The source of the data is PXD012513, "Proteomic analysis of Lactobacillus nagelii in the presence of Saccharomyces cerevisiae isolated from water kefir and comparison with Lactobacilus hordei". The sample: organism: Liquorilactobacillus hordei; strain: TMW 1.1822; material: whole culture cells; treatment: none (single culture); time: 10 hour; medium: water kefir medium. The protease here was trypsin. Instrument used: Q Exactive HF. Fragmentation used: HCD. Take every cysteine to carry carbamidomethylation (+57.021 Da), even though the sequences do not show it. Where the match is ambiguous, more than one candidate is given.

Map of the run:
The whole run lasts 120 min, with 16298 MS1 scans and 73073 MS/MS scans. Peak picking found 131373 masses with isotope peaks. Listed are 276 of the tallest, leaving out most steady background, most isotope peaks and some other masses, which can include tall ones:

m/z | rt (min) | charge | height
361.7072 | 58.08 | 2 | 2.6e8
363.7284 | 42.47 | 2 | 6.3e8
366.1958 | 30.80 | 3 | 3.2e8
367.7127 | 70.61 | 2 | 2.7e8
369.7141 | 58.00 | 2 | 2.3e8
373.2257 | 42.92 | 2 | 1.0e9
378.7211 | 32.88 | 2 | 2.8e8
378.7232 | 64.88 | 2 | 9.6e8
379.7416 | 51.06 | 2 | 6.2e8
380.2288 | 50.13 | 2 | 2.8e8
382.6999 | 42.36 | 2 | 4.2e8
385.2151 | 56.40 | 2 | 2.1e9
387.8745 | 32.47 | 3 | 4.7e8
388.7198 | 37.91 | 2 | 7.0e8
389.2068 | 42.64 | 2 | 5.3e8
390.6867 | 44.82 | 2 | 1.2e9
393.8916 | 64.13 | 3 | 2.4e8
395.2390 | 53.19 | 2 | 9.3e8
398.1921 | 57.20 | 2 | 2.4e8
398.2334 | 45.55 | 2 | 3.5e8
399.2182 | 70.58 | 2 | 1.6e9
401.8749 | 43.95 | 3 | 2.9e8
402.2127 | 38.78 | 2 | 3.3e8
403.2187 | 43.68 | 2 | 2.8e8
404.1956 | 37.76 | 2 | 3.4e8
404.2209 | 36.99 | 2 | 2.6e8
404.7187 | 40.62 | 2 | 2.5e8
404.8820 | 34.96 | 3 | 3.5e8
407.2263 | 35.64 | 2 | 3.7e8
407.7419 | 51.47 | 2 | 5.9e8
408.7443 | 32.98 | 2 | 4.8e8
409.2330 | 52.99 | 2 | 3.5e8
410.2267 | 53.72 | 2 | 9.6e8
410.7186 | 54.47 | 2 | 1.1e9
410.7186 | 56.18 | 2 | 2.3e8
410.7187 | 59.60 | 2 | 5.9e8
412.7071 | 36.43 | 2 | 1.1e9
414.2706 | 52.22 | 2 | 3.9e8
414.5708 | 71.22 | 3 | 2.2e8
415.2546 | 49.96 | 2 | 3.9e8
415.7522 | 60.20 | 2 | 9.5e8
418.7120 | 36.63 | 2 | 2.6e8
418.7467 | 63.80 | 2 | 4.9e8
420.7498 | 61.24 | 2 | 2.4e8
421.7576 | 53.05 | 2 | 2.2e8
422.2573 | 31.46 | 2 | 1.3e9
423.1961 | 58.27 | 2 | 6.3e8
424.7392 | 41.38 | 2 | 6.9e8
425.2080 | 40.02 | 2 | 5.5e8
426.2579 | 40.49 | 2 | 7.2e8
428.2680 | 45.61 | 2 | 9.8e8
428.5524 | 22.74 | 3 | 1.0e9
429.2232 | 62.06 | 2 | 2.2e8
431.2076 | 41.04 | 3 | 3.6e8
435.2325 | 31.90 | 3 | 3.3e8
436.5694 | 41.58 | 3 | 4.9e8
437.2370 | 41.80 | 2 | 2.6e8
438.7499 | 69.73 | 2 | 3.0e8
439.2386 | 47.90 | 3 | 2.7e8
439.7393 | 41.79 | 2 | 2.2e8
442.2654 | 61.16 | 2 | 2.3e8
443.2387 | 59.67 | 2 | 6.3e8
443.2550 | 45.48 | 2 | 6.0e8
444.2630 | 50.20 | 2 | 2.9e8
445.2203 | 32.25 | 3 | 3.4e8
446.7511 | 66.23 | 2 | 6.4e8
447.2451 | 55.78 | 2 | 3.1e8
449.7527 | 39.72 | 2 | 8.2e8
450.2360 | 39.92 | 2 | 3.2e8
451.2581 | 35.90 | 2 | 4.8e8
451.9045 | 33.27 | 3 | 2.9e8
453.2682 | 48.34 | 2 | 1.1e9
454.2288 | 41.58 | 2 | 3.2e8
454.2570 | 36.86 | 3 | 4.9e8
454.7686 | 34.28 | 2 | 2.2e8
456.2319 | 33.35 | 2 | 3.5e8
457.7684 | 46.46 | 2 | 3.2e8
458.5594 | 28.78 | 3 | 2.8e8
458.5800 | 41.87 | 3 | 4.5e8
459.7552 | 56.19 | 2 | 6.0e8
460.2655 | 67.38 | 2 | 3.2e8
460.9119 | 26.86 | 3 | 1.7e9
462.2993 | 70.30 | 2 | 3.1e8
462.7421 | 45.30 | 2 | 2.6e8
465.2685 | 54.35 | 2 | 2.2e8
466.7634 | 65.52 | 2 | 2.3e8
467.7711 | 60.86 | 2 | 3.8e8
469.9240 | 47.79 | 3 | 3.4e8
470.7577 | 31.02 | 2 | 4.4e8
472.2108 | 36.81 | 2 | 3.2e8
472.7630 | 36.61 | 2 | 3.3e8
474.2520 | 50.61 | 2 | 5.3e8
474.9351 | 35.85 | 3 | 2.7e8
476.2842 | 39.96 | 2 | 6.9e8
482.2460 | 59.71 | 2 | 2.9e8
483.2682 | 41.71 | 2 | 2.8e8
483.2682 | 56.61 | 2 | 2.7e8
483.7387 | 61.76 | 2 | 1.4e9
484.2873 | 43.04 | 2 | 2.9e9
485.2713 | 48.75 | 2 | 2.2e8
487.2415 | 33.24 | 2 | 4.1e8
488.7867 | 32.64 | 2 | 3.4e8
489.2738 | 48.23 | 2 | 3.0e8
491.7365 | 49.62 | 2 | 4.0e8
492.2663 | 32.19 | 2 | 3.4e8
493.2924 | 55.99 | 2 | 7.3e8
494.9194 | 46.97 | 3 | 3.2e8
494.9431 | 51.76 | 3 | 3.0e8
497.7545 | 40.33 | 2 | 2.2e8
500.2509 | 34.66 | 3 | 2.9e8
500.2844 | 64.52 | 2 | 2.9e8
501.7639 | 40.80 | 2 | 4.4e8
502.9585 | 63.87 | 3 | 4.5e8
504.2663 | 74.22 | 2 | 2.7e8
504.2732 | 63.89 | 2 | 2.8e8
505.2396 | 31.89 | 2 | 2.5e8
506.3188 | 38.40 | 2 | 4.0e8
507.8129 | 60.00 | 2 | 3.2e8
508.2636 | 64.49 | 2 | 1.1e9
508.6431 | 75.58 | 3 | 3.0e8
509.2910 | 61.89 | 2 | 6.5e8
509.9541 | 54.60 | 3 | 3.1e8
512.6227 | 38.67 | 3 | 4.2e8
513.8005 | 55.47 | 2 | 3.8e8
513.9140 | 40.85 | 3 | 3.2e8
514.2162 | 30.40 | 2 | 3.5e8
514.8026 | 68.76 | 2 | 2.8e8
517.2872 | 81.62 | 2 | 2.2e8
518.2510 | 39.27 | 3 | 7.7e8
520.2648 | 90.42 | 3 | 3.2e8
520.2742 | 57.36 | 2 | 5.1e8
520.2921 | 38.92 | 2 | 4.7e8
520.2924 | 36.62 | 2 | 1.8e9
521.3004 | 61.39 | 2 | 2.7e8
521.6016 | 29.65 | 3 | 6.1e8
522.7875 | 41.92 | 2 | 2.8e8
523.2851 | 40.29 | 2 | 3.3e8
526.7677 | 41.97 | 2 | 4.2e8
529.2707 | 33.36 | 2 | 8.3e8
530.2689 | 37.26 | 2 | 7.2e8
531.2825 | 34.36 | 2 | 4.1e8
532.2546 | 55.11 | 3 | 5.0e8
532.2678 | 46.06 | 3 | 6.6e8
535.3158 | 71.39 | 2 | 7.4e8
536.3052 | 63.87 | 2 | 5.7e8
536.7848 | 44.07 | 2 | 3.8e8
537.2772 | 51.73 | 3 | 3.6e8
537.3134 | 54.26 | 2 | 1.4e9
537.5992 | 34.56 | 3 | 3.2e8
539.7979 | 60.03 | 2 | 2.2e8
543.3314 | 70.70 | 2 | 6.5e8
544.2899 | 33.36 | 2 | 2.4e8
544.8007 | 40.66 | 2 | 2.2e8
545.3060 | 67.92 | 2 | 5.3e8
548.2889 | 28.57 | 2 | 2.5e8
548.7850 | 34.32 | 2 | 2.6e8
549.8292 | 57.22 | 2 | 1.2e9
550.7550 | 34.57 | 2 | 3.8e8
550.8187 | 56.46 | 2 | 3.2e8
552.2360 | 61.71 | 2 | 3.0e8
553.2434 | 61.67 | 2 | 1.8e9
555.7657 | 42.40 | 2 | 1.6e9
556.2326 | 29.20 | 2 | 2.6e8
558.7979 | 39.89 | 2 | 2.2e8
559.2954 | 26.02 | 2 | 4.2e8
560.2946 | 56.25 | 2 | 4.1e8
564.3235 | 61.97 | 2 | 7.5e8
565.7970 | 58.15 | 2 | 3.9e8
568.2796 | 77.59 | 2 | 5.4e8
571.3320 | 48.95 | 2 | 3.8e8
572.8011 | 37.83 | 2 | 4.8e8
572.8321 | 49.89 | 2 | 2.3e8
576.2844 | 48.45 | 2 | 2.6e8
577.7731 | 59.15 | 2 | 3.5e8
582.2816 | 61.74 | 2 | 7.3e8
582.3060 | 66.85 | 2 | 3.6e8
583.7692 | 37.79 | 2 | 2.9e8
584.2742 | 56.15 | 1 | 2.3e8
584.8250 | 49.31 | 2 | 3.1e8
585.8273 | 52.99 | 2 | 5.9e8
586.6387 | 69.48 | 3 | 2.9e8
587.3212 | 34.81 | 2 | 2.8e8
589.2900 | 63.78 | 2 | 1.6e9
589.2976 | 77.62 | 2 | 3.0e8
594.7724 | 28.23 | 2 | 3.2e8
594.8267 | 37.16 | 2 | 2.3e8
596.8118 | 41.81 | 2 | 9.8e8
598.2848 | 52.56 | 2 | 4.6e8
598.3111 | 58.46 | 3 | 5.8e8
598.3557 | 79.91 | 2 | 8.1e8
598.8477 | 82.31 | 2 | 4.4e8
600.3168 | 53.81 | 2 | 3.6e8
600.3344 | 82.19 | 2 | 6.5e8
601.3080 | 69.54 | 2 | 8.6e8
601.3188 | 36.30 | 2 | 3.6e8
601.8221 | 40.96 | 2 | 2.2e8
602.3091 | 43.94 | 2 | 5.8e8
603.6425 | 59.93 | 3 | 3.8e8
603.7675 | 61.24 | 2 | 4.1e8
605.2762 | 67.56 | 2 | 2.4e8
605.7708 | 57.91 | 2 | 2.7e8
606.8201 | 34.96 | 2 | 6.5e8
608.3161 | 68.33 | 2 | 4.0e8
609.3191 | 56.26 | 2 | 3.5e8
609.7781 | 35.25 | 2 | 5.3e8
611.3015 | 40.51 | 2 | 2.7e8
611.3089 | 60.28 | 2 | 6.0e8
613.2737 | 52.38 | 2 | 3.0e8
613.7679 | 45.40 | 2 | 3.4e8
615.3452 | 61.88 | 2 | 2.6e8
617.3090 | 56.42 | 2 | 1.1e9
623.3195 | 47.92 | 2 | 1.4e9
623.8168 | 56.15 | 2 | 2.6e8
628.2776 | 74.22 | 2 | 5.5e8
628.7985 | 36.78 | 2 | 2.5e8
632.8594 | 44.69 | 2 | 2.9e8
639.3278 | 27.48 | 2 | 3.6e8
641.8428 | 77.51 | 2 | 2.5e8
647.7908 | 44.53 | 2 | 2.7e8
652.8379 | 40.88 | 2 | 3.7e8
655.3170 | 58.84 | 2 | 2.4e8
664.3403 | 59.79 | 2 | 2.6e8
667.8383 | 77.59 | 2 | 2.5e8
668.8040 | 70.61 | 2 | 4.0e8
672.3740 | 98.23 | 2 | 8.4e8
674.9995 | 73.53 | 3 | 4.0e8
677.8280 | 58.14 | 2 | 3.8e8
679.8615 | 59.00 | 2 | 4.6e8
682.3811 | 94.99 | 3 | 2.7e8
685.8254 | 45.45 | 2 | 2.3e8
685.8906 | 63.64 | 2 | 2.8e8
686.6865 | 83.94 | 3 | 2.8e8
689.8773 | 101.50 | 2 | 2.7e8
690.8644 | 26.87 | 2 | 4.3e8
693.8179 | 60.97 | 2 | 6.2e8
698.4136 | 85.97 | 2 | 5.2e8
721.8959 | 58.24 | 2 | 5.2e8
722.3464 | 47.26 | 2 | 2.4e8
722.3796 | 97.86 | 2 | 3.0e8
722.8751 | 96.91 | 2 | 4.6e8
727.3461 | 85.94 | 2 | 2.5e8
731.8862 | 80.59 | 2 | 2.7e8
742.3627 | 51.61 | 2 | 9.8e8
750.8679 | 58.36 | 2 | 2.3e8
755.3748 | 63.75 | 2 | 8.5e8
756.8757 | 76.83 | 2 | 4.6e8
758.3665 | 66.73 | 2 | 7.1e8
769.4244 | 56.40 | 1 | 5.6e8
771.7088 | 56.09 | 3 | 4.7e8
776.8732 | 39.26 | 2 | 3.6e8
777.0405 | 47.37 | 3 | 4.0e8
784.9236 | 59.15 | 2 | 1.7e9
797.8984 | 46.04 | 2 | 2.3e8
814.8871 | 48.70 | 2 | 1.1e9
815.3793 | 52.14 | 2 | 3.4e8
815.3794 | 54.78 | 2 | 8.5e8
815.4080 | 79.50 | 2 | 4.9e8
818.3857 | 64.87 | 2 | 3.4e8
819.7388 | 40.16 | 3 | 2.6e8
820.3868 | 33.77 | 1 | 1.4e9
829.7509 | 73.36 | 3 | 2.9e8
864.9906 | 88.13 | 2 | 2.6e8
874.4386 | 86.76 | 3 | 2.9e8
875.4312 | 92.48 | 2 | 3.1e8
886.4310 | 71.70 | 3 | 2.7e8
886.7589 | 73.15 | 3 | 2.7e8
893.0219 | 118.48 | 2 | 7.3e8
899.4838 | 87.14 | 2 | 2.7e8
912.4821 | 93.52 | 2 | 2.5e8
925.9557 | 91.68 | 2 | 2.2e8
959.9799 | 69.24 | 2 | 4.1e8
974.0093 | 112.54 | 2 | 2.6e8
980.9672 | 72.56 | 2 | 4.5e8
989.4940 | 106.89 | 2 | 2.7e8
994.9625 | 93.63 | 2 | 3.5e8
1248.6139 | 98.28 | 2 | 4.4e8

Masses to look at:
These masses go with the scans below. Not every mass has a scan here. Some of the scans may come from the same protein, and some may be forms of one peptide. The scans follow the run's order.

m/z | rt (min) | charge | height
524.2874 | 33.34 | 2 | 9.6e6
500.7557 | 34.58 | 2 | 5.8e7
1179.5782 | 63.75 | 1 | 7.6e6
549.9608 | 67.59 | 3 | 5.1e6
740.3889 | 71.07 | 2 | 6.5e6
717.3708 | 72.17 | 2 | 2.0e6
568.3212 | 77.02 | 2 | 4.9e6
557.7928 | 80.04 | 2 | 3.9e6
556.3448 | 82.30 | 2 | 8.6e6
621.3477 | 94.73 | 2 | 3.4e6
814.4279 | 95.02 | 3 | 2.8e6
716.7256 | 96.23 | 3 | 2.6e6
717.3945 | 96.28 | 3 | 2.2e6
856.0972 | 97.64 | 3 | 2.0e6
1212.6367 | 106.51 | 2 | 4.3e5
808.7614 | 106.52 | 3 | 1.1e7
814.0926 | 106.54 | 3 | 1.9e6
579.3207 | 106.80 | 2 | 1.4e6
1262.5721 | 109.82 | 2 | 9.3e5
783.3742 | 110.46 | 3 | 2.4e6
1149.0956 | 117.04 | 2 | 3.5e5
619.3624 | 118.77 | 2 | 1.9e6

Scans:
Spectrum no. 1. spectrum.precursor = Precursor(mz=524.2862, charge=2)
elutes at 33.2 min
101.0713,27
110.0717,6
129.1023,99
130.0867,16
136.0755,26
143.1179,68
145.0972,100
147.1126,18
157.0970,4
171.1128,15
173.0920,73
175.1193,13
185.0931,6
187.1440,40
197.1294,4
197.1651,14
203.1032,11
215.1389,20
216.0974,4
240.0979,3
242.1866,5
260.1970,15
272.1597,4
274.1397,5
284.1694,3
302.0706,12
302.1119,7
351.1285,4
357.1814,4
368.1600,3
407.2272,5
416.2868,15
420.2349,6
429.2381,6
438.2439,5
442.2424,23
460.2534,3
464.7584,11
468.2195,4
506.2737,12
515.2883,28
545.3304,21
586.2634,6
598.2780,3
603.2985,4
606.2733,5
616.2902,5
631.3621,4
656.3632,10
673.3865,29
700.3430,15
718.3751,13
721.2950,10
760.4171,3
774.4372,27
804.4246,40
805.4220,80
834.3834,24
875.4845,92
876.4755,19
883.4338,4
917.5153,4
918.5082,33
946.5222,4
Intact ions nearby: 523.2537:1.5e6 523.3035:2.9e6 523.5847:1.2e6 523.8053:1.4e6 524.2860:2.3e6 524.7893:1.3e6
Interpretation: TATTQEGVLK
Probability: 99%
Protein: Carbamoyl phosphate synthase large chain (carB, A0A3S6QSZ7, Liquorilactobacillus hordei)
Identified fragments:
147.11,y1
260.20,y2
416.29,y4
545.33,y5
673.39,y6
774.44,y7
875.48,y8
438.24,y8²⁺
946.52,y9
173.09,b2
274.14,b3
129.10,y1-H2O
130.09,y1-NH3
242.19,y2-H2O
656.36,y6-NH3
429.24,y8-H2O²⁺
464.76,y9-H2O²⁺
357.18,b4-H2O
145.10,a2
515.29,parent-H2O²⁺
101.07,imm. Q

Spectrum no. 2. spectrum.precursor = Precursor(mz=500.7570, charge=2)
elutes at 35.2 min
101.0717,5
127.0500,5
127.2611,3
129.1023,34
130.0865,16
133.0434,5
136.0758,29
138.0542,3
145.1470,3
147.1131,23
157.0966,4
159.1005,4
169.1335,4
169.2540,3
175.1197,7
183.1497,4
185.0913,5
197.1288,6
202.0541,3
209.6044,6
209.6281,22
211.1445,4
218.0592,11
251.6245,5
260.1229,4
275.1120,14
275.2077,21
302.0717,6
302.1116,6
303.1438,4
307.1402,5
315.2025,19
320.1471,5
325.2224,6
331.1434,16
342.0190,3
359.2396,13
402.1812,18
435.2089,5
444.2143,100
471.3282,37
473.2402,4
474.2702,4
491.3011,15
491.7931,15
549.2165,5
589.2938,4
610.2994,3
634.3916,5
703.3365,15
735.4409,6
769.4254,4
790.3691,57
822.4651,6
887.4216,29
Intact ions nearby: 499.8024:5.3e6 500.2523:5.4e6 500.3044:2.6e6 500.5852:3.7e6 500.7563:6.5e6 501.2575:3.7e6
Interpretation: IPSNDDAIR
Probability: 99%
Protein: Small ribosomal subunit protein uS2 (rpsB, A0A3Q8CAP0, Liquorilactobacillus hordei)
Identified fragments:
175.12,y1
359.24,y3
474.27,y4
589.29,y5
703.34,y6
790.37,y7
887.42,y8
444.21,y8²⁺
211.14,b2
435.21,y8-H2O²⁺
183.15,a2

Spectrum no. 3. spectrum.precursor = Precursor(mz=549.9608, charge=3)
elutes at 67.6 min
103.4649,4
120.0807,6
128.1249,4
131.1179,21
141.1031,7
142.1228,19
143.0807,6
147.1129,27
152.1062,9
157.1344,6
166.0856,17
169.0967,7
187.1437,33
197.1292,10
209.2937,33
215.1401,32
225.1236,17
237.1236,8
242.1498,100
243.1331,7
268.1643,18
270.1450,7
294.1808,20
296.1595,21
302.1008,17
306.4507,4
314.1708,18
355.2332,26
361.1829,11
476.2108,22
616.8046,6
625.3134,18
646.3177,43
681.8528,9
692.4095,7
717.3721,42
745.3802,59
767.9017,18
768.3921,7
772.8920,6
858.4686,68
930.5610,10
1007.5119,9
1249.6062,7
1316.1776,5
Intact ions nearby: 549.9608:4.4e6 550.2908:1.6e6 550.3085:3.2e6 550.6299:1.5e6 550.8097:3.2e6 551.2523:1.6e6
Interpretation: LTAINQAEDRELFK
Probability: 99%
Protein: Carbamoyl phosphate synthase large chain (carB, A0A3S6QSZ7, Liquorilactobacillus hordei)
Identified fragments:
147.11,y1
294.18,y2
692.41,y5
1007.51,y8
1249.61,y10
625.31,y10²⁺
681.85,y11²⁺
717.37,y12²⁺
767.90,y13²⁺
215.14,b2
616.80,y10-NH3²⁺
197.13,b2-H2O
268.16,b3-H2O
187.14,a2
120.08,imm. F

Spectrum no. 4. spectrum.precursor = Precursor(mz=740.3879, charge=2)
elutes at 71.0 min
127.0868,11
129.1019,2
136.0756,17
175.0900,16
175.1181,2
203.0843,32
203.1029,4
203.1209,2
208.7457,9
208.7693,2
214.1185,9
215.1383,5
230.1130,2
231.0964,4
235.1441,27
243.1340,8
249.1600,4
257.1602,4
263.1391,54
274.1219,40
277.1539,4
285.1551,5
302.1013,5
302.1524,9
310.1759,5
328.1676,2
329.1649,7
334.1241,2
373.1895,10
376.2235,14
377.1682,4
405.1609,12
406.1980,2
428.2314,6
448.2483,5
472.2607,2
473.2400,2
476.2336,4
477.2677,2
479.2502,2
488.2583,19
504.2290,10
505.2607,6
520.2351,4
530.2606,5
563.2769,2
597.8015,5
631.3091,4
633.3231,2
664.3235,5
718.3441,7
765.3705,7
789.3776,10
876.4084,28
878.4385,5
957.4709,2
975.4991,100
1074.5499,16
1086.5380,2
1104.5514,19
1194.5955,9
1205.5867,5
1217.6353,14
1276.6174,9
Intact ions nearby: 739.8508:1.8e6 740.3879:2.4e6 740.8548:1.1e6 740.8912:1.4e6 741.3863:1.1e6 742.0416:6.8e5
Interpretation: VYIEPLTTDSVSR
Probability: 99%
Protein: Carbamoyl phosphate synthase large chain (carB, A0A3S6QSZ7, Liquorilactobacillus hordei)
Identified fragments:
175.12,y1
448.25,y4
563.28,y5
664.32,y6
765.37,y7
975.50,y9
488.26,y9²⁺
1104.55,y10
1217.64,y11
263.14,b2
376.22,b3
505.26,b4
479.25,y9-H2O²⁺
1086.54,y10-H2O
235.14,a2
477.27,a4
203.10,int TT
215.14,int LT
243.13,int IE
249.16,int YI-CO
277.15,int YI
406.20,int YIE
136.08,imm. Y
Likely interfering peptide: AMAMVVSASTGYYK, charge 2, m/z 739.85; its peaks: b2 203.08, b3 274.12, y2 310.18, b4 405.16, y3 473.24, b5 504.23, y4 530.26, y5 631.31, y7 789.38, y8 876.41, y10 1074.55, y11 1205.59, y12 1276.62

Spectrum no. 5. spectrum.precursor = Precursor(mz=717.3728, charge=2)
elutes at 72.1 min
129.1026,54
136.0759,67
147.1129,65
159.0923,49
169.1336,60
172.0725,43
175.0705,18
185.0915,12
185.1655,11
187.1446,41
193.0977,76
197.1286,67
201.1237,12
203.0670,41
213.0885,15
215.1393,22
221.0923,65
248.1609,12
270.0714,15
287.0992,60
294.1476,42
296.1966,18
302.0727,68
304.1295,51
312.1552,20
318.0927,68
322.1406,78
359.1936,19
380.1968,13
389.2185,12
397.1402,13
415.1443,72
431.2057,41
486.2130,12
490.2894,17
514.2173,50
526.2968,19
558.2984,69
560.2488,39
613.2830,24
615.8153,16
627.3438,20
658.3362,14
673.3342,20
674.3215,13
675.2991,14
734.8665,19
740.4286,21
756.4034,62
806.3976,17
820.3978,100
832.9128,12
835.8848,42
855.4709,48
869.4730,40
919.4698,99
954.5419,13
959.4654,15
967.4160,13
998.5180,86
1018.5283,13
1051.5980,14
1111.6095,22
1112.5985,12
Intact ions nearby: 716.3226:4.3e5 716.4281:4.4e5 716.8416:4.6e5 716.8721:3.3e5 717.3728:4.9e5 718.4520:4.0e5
Interpretation: GYTIEELHELTK at M+1
Probability: 99%
Protein: Carbamoyl phosphate synthase large chain (carB, A0A3S6QSZ7, Liquorilactobacillus hordei)
Identified fragments:
147.11,y1
248.16,y2
490.29,y4
627.34,y5
740.43,y6
869.47,y7
998.52,y8
1111.61,y9
221.09,b2
322.14,b3
806.40,b7
129.10,y1-H2O
304.13,b3-H2O
675.30,b6-H2O
193.10,a2
294.15,a3
136.08,imm. Y

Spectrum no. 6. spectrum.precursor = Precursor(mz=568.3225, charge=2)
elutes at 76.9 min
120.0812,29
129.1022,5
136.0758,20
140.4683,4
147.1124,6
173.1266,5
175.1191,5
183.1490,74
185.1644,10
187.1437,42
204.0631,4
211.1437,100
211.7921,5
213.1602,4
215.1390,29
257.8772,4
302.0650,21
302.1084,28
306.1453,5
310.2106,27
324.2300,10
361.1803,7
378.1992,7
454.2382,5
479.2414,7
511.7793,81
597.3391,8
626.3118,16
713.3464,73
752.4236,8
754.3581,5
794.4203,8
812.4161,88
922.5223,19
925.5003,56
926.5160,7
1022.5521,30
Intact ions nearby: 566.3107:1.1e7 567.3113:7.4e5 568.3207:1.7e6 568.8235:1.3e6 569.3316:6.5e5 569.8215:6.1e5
Interpretation: LPLSAYDTKK
Probability: 90%
Protein: Dolichyl-diphosphooligosaccharide--protein glycosyltransferase subunit 1 (OST1, P41543, Saccharomyces cerevisiae)
Identified fragments:
147.11,y1
812.42,y7
925.50,y8
1022.55,y9
511.78,y9²⁺
211.14,b2
324.23,b3
129.10,y1-H2O
183.15,a2
136.08,imm. Y

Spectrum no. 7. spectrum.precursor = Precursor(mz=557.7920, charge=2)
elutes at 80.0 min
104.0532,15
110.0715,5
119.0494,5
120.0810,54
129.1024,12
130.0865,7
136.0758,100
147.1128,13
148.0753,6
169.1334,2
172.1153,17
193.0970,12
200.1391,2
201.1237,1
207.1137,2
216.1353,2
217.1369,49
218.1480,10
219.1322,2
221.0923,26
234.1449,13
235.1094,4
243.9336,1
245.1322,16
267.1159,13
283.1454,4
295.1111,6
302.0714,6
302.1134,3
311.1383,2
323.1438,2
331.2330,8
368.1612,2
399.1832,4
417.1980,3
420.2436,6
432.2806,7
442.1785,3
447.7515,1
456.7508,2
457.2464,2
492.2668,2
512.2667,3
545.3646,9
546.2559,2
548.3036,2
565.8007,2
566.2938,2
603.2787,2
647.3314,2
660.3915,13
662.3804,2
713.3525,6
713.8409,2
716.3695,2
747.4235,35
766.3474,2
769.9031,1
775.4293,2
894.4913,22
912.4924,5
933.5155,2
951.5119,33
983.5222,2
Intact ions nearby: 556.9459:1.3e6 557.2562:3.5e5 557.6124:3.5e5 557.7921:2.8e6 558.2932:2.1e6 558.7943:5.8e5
Interpretation: YGFSDLTIAK
Probability: 99%
Protein: Carbamoyl phosphate synthase large chain (carB, A0A3S6QSZ7, Liquorilactobacillus hordei)
Identified fragments:
147.11,y1
218.15,y2
331.23,y3
432.28,y4
545.36,y5
660.39,y6
747.42,y7
894.49,y8
447.75,y8²⁺
951.51,y9
221.09,b2
368.16,b3
129.10,y1-H2O
130.09,y1-NH3
200.14,y2-H2O
201.12,y2-NH3
193.10,a2
207.11,int FS-CO
235.11,int FS
417.20,int SDLT
120.08,imm. F
136.08,imm. Y

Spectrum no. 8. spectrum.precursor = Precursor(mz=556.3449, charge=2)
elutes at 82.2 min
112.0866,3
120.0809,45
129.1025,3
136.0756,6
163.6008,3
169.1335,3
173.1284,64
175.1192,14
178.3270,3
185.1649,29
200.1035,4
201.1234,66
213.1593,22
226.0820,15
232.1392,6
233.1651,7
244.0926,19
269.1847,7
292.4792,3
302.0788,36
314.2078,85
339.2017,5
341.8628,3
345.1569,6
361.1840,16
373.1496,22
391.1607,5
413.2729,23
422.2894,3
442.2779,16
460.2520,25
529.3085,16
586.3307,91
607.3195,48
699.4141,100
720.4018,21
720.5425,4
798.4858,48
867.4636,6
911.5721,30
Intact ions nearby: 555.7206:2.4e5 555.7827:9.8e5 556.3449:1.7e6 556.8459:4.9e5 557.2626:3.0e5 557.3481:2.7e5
Interpretation: SILVIGSGPIR
Probability: 99%
Protein: Carbamoyl phosphate synthase large chain (carB, A0A3S6QSZ7, Liquorilactobacillus hordei)
Identified fragments:
175.12,y1
442.28,y4
529.31,y5
586.33,y6
699.41,y7
798.49,y8
911.57,y9
201.12,b2
314.21,b3
413.27,b4
173.13,a2
185.16,int LV-CO
213.16,int LV
112.09,imm. R-NH3

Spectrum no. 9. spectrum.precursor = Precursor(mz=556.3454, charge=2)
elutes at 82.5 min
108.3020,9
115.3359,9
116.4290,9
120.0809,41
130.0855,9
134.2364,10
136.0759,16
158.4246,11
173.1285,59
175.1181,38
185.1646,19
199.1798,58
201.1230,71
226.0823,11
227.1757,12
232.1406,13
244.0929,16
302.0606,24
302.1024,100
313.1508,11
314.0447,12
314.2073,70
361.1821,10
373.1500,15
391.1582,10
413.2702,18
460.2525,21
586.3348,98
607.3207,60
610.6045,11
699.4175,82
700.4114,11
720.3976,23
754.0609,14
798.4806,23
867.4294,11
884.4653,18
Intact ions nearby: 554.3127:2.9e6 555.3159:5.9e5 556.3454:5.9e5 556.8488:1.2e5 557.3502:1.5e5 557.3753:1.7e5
Same precursor as scan 8 and at about the same time. Recurring here: scan 8's b2, b3, b4, y1, y6, y7 and y8.
Interpretation: SILVIGSGPIR
Probability: 99%
Protein: Carbamoyl phosphate synthase large chain (carB, A0A3S6QSZ7, Liquorilactobacillus hordei)
Identified fragments:
175.12,y1
586.33,y6
699.42,y7
798.48,y8
201.12,b2
314.21,b3
413.27,b4
173.13,a2
199.18,int IL-CO
227.18,int IL

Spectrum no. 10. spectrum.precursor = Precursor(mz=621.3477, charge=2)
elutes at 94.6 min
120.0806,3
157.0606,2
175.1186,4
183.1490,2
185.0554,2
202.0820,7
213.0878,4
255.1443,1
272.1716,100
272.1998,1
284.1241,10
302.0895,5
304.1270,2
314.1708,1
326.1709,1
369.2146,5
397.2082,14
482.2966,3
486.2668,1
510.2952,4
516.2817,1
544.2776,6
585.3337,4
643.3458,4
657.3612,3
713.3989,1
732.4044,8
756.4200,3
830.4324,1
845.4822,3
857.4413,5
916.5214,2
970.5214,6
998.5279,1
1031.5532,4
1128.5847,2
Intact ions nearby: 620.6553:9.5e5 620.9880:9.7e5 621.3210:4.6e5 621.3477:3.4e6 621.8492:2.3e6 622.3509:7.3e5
Interpretation: IPDALFVVDPR
Probability: 99%
Protein: Small ribosomal subunit protein uS2 (rpsB, A0A3Q8CAP0, Liquorilactobacillus hordei)
Identified fragments:
175.12,y1
272.17,y2
486.27,y4
585.33,y5
732.40,y6
845.48,y7
916.52,y8
1031.55,y9
516.28,y9²⁺
326.17,b3
397.21,b4
510.30,b5
657.36,b6
756.42,b7
970.52,b9
255.14,y2-NH3
183.15,a2
369.21,a4
482.30,a5
213.09,int PD
284.12,int PDA
314.17,int VVD
544.28,int PDALF
643.35,int PDALFV
120.08,imm. F

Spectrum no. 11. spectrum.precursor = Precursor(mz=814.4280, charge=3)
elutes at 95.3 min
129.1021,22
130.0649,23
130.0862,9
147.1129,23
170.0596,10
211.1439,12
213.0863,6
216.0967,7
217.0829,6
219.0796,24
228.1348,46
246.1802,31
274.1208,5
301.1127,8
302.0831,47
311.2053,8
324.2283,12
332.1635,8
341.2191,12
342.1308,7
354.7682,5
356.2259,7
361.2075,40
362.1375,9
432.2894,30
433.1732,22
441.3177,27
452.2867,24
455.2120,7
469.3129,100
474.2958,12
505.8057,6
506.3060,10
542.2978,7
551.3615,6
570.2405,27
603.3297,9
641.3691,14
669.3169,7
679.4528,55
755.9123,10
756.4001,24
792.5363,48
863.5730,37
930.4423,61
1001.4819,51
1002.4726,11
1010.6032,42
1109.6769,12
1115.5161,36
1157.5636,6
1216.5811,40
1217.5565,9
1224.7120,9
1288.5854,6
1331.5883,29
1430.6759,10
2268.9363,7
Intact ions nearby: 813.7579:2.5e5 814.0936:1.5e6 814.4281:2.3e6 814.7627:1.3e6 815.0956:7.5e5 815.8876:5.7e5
Interpretation: KLNIPIIAM(ox)VDTNADPDEIDVK at M+1
Probability: 99%
Protein: Small ribosomal subunit protein uS2 (rpsB, A0A3Q8CAP0, Liquorilactobacillus hordei)
Identified fragments:
147.11,y1
246.18,y2
361.21,y3
474.30,y4
603.33,y5
930.44,y8
1001.48,y9
1115.52,y10
1216.58,y11
1331.59,y12
1430.68,y13
356.23,b3
469.31,b4
679.45,b6
792.54,b7
863.57,b8
432.29,b8²⁺
1010.60,b9
505.81,b9²⁺
1109.68,b10
1224.71,b11
755.91,b14²⁺
129.10,y1-H2O
130.09,y1-NH3
452.29,b4-NH3
441.32,a4
211.14,int IP
213.09,int DP
216.10,int TN
217.08,int DT
219.08,int AM(ox)
228.13,int LN
301.11,int NAD
324.23,int IPI
332.16,int IAM(ox)
341.22,int LNI
342.13,int PDE
362.14,int M(ox)VD
433.17,int AM(ox)VD
455.21,int PDEI
542.30,int PIIAM(ox)
570.24,int PDEID
641.37,int PIIAM(ox)V
506.31,b9²⁺ 13C

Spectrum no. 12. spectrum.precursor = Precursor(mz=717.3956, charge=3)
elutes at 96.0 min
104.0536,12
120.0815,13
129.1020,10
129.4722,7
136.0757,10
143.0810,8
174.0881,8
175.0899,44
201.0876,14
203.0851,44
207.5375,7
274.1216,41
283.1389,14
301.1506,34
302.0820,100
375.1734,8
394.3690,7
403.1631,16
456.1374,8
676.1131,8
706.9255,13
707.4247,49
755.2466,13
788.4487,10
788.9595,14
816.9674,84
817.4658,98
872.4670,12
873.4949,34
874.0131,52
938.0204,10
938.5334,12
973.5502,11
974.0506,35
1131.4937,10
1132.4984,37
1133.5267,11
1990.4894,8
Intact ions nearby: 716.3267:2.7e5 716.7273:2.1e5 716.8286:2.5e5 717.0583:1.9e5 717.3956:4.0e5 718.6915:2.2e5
Interpretation: MAAEIGYPVLVRPSYVLGGR at M+2
Probability: 90%
Protein: Carbamoyl phosphate synthase large chain (carB, A0A3S6QSZ7, Liquorilactobacillus hordei)
Identified fragments:
706.93,y13²⁺
788.45,y14²⁺
816.97,y15²⁺
873.49,y16²⁺
938.02,y17²⁺
973.55,y18²⁺
203.09,b2
274.12,b3
403.16,b4
175.09,a2
104.05,imm. M
136.08,imm. Y
707.42,y13²⁺ 13C
817.47,y15²⁺ 13C
974.05,y18²⁺ 13C

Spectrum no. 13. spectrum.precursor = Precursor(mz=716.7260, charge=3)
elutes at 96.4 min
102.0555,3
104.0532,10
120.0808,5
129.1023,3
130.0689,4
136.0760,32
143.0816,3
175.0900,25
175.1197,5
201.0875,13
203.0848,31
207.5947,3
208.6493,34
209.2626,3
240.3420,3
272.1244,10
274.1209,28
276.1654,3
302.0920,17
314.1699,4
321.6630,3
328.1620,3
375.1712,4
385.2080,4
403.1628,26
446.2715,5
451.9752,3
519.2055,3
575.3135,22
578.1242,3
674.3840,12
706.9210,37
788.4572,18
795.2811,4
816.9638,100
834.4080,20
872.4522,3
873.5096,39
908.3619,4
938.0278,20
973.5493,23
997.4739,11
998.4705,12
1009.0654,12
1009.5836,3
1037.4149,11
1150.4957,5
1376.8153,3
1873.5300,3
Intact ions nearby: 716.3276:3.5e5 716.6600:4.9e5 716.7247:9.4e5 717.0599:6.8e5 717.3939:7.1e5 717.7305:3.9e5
Interpretation: MAAEIGYPVLVRPSYVLGGR
Probability: 90%
Protein: Carbamoyl phosphate synthase large chain (carB, A0A3S6QSZ7, Liquorilactobacillus hordei)
Identified fragments:
175.12,y1
706.92,y13²⁺
788.46,y14²⁺
816.96,y15²⁺
873.51,y16²⁺
938.03,y17²⁺
973.55,y18²⁺
1009.07,y19²⁺
203.08,b2
274.12,b3
403.16,b4
175.09,a2
375.17,a4
143.08,int AA
201.09,int AE
272.12,int AAE
314.17,int AEI
385.21,int AAEI
102.06,imm. E
104.05,imm. M
136.08,imm. Y

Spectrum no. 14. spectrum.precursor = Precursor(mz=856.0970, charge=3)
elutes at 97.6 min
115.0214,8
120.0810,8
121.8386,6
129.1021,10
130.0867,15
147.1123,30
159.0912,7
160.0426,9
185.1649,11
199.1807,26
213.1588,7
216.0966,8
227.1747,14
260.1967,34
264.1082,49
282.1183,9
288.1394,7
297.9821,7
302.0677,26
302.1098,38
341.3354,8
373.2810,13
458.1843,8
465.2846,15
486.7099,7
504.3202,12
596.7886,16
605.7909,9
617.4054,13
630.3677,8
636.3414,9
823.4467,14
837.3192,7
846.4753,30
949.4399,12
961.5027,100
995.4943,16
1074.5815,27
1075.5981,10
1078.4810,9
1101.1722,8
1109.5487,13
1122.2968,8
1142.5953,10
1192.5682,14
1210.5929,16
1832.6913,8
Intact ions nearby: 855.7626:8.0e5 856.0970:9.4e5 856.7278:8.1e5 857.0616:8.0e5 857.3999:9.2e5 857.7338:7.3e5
Interpretation: unassigned

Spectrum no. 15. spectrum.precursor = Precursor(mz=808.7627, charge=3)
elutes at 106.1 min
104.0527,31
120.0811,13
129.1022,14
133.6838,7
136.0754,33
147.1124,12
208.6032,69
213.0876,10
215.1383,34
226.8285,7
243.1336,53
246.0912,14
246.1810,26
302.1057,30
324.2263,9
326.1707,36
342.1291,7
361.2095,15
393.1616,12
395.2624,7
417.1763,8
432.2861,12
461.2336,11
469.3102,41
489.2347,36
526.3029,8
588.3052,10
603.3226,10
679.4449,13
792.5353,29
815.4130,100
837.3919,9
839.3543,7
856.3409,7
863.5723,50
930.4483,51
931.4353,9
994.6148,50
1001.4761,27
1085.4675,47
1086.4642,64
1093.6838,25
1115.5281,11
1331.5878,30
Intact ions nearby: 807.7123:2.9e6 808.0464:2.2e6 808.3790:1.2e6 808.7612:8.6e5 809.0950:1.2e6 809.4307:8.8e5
Interpretation: KLNIPIIAMVDTNADPDEIDVK
Probability: 99%
Protein: Small ribosomal subunit protein uS2 (rpsB, A0A3Q8CAP0, Liquorilactobacillus hordei)
Identified fragments:
147.11,y1
246.18,y2
361.21,y3
815.41,y7
930.45,y8
1001.48,y9
1115.53,y10
1331.59,y12
469.31,b4
679.44,b6
792.54,b7
863.57,b8
432.29,b8²⁺
994.61,b9
1093.68,b10
129.10,y1-H2O
213.09,int DP
215.14,int EI-CO
243.13,int EI
324.23,int IPI
342.13,int PDE
395.26,int PIIA
526.30,int PIIAM
104.05,imm. M

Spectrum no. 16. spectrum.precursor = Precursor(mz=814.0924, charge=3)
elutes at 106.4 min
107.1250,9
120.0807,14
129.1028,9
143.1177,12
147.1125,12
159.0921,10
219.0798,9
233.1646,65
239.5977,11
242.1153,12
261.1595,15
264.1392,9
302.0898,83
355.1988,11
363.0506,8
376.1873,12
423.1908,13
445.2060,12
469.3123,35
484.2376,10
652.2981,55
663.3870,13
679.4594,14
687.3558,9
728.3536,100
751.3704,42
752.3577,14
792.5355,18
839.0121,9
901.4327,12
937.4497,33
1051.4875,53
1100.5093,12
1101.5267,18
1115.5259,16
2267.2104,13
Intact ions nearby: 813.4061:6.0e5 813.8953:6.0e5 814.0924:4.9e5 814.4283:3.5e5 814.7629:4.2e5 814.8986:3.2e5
Relative to scan 15, the neutral mass is about 15.99 Da heavier. Shared peaks include scan 15's b4, b6, b7, y1 and y10.
Interpretation: KLNIPIIAM(ox)VDTNADPDEIDVK
Probability: 60%
Protein: Small ribosomal subunit protein uS2 (rpsB, A0A3Q8CAP0, Liquorilactobacillus hordei), if the peptide is right
Identified fragments:
147.11,y1
1115.53,y10
469.31,b4
679.46,b6
792.54,b7
663.39,b12²⁺
129.10,y1-H2O

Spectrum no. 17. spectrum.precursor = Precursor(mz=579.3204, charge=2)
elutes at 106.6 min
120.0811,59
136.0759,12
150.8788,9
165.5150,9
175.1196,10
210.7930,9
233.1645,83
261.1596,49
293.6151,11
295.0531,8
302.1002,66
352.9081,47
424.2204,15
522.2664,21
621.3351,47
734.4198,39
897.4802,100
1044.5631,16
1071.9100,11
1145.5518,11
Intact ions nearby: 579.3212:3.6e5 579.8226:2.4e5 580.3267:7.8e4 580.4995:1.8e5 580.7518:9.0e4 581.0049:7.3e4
Interpretation: IFYLVEAFR
Probability: 99%
Protein: Carbamoyl phosphate synthase large chain (carB, A0A3S6QSZ7, Liquorilactobacillus hordei)
Identified fragments:
175.12,y1
522.27,y4
621.34,y5
734.42,y6
897.48,y7
261.16,b2
424.22,b3
233.16,a2
120.08,imm. F
136.08,imm. Y

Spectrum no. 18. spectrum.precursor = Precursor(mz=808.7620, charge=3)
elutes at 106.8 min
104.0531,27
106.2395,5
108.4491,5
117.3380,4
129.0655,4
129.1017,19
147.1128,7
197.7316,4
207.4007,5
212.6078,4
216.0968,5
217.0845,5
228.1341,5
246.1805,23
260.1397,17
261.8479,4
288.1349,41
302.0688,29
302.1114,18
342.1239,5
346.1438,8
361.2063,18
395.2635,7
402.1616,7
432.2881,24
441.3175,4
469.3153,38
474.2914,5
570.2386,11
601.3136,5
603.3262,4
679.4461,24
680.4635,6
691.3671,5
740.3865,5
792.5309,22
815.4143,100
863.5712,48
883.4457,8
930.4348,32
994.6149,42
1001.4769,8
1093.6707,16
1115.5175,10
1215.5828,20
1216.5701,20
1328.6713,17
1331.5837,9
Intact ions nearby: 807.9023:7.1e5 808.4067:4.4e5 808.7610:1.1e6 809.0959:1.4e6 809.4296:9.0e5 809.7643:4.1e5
The same precursor as scan 15. Shared peaks include that scan's y1, y2, y3, y7, y8, y9, y10 and y12.
Interpretation: KLNIPIIAMVDTNADPDEIDVK
Probability: 99%
Protein: Small ribosomal subunit protein uS2 (rpsB, A0A3Q8CAP0, Liquorilactobacillus hordei)
Identified fragments:
147.11,y1
246.18,y2
361.21,y3
474.29,y4
603.33,y5
815.41,y7
930.43,y8
1001.48,y9
1115.52,y10
1216.57,y11
1331.58,y12
469.32,b4
679.45,b6
792.53,b7
863.57,b8
432.29,b8²⁺
994.61,b9
1093.67,b10
129.10,y1-H2O
441.32,a4
216.10,int TN
228.13,int LN
346.14,int MVD
395.26,int PIIA
402.16,int DTNA
570.24,int PDEID
104.05,imm. M

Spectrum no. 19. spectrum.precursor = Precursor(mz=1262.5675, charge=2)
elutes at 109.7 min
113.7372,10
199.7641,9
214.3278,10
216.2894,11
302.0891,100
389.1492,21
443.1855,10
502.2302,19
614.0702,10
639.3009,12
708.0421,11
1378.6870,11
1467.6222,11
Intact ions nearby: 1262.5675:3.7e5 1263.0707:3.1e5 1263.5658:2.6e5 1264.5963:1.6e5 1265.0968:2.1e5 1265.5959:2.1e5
Interpretation: MADAIIEANQGEDDIEAVEESFK
Probability: 60%
Protein: Small ribosomal subunit protein uS2 (rpsB, A0A3Q8CAP0, Liquorilactobacillus hordei), if the peptide is right
Identified fragments:
639.30,y5
1467.62,y13
389.15,b4
502.23,b5
443.19,int EANQ

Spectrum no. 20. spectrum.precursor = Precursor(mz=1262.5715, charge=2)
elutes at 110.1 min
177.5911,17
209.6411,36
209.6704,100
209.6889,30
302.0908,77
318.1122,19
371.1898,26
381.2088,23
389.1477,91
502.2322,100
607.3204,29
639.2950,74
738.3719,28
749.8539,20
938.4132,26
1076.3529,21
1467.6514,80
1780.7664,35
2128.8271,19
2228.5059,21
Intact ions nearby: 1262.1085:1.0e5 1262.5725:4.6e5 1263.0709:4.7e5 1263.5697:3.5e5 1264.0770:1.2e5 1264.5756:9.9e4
Interpretation: MADAIIEANQGEDDIEAVEESFK
Probability: 90%
Protein: Small ribosomal subunit protein uS2 (rpsB, A0A3Q8CAP0, Liquorilactobacillus hordei)
Identified fragments:
381.21,y3
639.30,y5
738.37,y6
1467.65,y13
1780.77,y16
318.11,b3
389.15,b4
502.23,b5
371.19,int ADAI

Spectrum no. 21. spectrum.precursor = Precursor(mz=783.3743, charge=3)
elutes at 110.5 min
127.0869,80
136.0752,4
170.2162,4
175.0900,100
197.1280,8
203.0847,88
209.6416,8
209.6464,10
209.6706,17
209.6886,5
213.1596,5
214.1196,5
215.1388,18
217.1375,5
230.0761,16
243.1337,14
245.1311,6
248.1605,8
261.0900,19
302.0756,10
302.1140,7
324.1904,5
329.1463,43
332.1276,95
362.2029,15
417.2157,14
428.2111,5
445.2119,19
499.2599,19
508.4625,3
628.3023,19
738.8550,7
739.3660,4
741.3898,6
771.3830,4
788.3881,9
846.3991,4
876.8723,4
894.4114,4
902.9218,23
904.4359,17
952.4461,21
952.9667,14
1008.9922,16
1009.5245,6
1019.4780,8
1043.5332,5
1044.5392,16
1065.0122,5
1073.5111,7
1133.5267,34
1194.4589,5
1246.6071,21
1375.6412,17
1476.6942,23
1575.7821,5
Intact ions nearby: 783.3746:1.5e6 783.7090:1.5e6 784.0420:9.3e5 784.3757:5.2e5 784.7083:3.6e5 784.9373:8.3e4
Interpretation: AMEIVNDVTELNDYLEHNTK
Probability: 99%
Protein: Carbamoyl phosphate synthase large chain (carB, A0A3S6QSZ7, Liquorilactobacillus hordei)
Identified fragments:
248.16,y2
362.20,y3
499.26,y4
628.30,y5
741.39,y6
904.44,y7
1019.48,y8
1133.53,y9
1246.61,y10
1375.64,y11
1476.69,y12
738.86,y12²⁺
1575.78,y13
788.39,y13²⁺
902.92,y15²⁺
952.45,y16²⁺
1008.99,y17²⁺
1073.51,y18²⁺
203.08,b2
332.13,b3
445.21,b4
894.41,y15-NH3²⁺
1065.01,y18-NH3²⁺
175.09,a2
417.22,a4
213.16,int IV
214.12,int VN
215.14,int EI-CO
230.08,int ND
243.13,int EI
261.09,int ME
329.15,int VND
428.21,int VNDV
136.08,imm. Y

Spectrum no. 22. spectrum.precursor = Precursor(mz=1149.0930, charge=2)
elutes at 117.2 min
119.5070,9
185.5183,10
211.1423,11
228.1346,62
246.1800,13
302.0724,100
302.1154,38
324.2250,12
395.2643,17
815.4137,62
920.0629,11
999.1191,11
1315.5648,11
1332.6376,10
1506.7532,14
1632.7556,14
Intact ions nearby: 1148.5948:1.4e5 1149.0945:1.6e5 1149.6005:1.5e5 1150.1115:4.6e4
Interpretation: LNIPIIAMVDTNADPDEIDVK at M+1
Probability: 60%
Protein: Small ribosomal subunit protein uS2 (rpsB, A0A3Q8CAP0, Liquorilactobacillus hordei), if the peptide is right
Identified fragments:
246.18,y2
815.41,y7
1632.76,y15
228.13,b2
395.26,int PIIA

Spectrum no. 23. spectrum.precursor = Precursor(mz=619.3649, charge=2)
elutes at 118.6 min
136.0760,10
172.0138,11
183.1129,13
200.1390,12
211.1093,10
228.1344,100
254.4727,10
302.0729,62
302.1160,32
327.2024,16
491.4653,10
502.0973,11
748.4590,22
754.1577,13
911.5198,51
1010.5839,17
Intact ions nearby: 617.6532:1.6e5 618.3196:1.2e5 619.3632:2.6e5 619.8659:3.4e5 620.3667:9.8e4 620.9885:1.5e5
Interpretation: INVYFLDLLK
Probability: 90%
Protein: Carbamoyl phosphate synthase large chain (carB, A0A3S6QSZ7, Liquorilactobacillus hordei)
Identified fragments:
748.46,y6
911.52,y7
1010.58,y8
228.13,b2
327.20,b3
211.11,b2-NH3
200.14,a2
136.08,imm. Y

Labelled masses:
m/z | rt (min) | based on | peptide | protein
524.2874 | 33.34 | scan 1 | TATTQEGVLK | carB
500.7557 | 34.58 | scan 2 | IPSNDDAIR | rpsB
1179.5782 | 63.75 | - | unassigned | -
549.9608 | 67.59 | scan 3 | LTAINQAEDRELFK | carB
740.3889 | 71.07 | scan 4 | VYIEPLTTDSVSR | carB
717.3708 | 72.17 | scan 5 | GYTIEELHELTK at M+1 | carB
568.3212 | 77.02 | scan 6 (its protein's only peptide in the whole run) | LPLSAYDTKK | OST1 (rests on one peptide)
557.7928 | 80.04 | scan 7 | YGFSDLTIAK | carB
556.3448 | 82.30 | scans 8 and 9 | SILVIGSGPIR | carB
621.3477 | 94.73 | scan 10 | IPDALFVVDPR | rpsB
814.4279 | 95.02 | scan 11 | KLNIPIIAM(ox)VDTNADPDEIDVK at M+1 | rpsB
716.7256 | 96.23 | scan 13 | MAAEIGYPVLVRPSYVLGGR | carB
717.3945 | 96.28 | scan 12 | MAAEIGYPVLVRPSYVLGGR at M+2 | carB
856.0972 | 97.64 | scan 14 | unassigned | -
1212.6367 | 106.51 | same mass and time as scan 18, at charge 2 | KLNIPIIAMVDTNADPDEIDVK | rpsB
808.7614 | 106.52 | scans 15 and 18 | KLNIPIIAMVDTNADPDEIDVK | rpsB
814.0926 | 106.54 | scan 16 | KLNIPIIAM(ox)VDTNADPDEIDVK (uncertain) | rpsB, if the peptide is right
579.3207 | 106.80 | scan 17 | IFYLVEAFR | carB
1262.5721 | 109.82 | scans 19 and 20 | MADAIIEANQGEDDIEAVEESFK | rpsB
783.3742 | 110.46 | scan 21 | AMEIVNDVTELNDYLEHNTK | carB
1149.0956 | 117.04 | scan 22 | LNIPIIAMVDTNADPDEIDVK at M+1 (uncertain) | rpsB, if the peptide is right
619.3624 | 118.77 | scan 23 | INVYFLDLLK | carB

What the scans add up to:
- Scans 1, 3, 4, 5, 7, 8, 9, 12, 13, 17, 21 and 23: 10 peptides of Carbamoyl phosphate synthase large chain (carB, A0A3S6QSZ7, Liquorilactobacillus hordei). These scans cover residues 64-76, 120-133, 432-440, 442-463, 488-497, 553-563 and 686-735 of its 1062 residues.
- Scans 2, 10, 11, 15, 18 and 20: 4 peptides of Small ribosomal subunit protein uS2 (rpsB, A0A3Q8CAP0, Liquorilactobacillus hordei). These scans cover residues 157-167, 178-208 and 217-239 of its 264 residues. Scans 16, 19 and 22 may belong here too.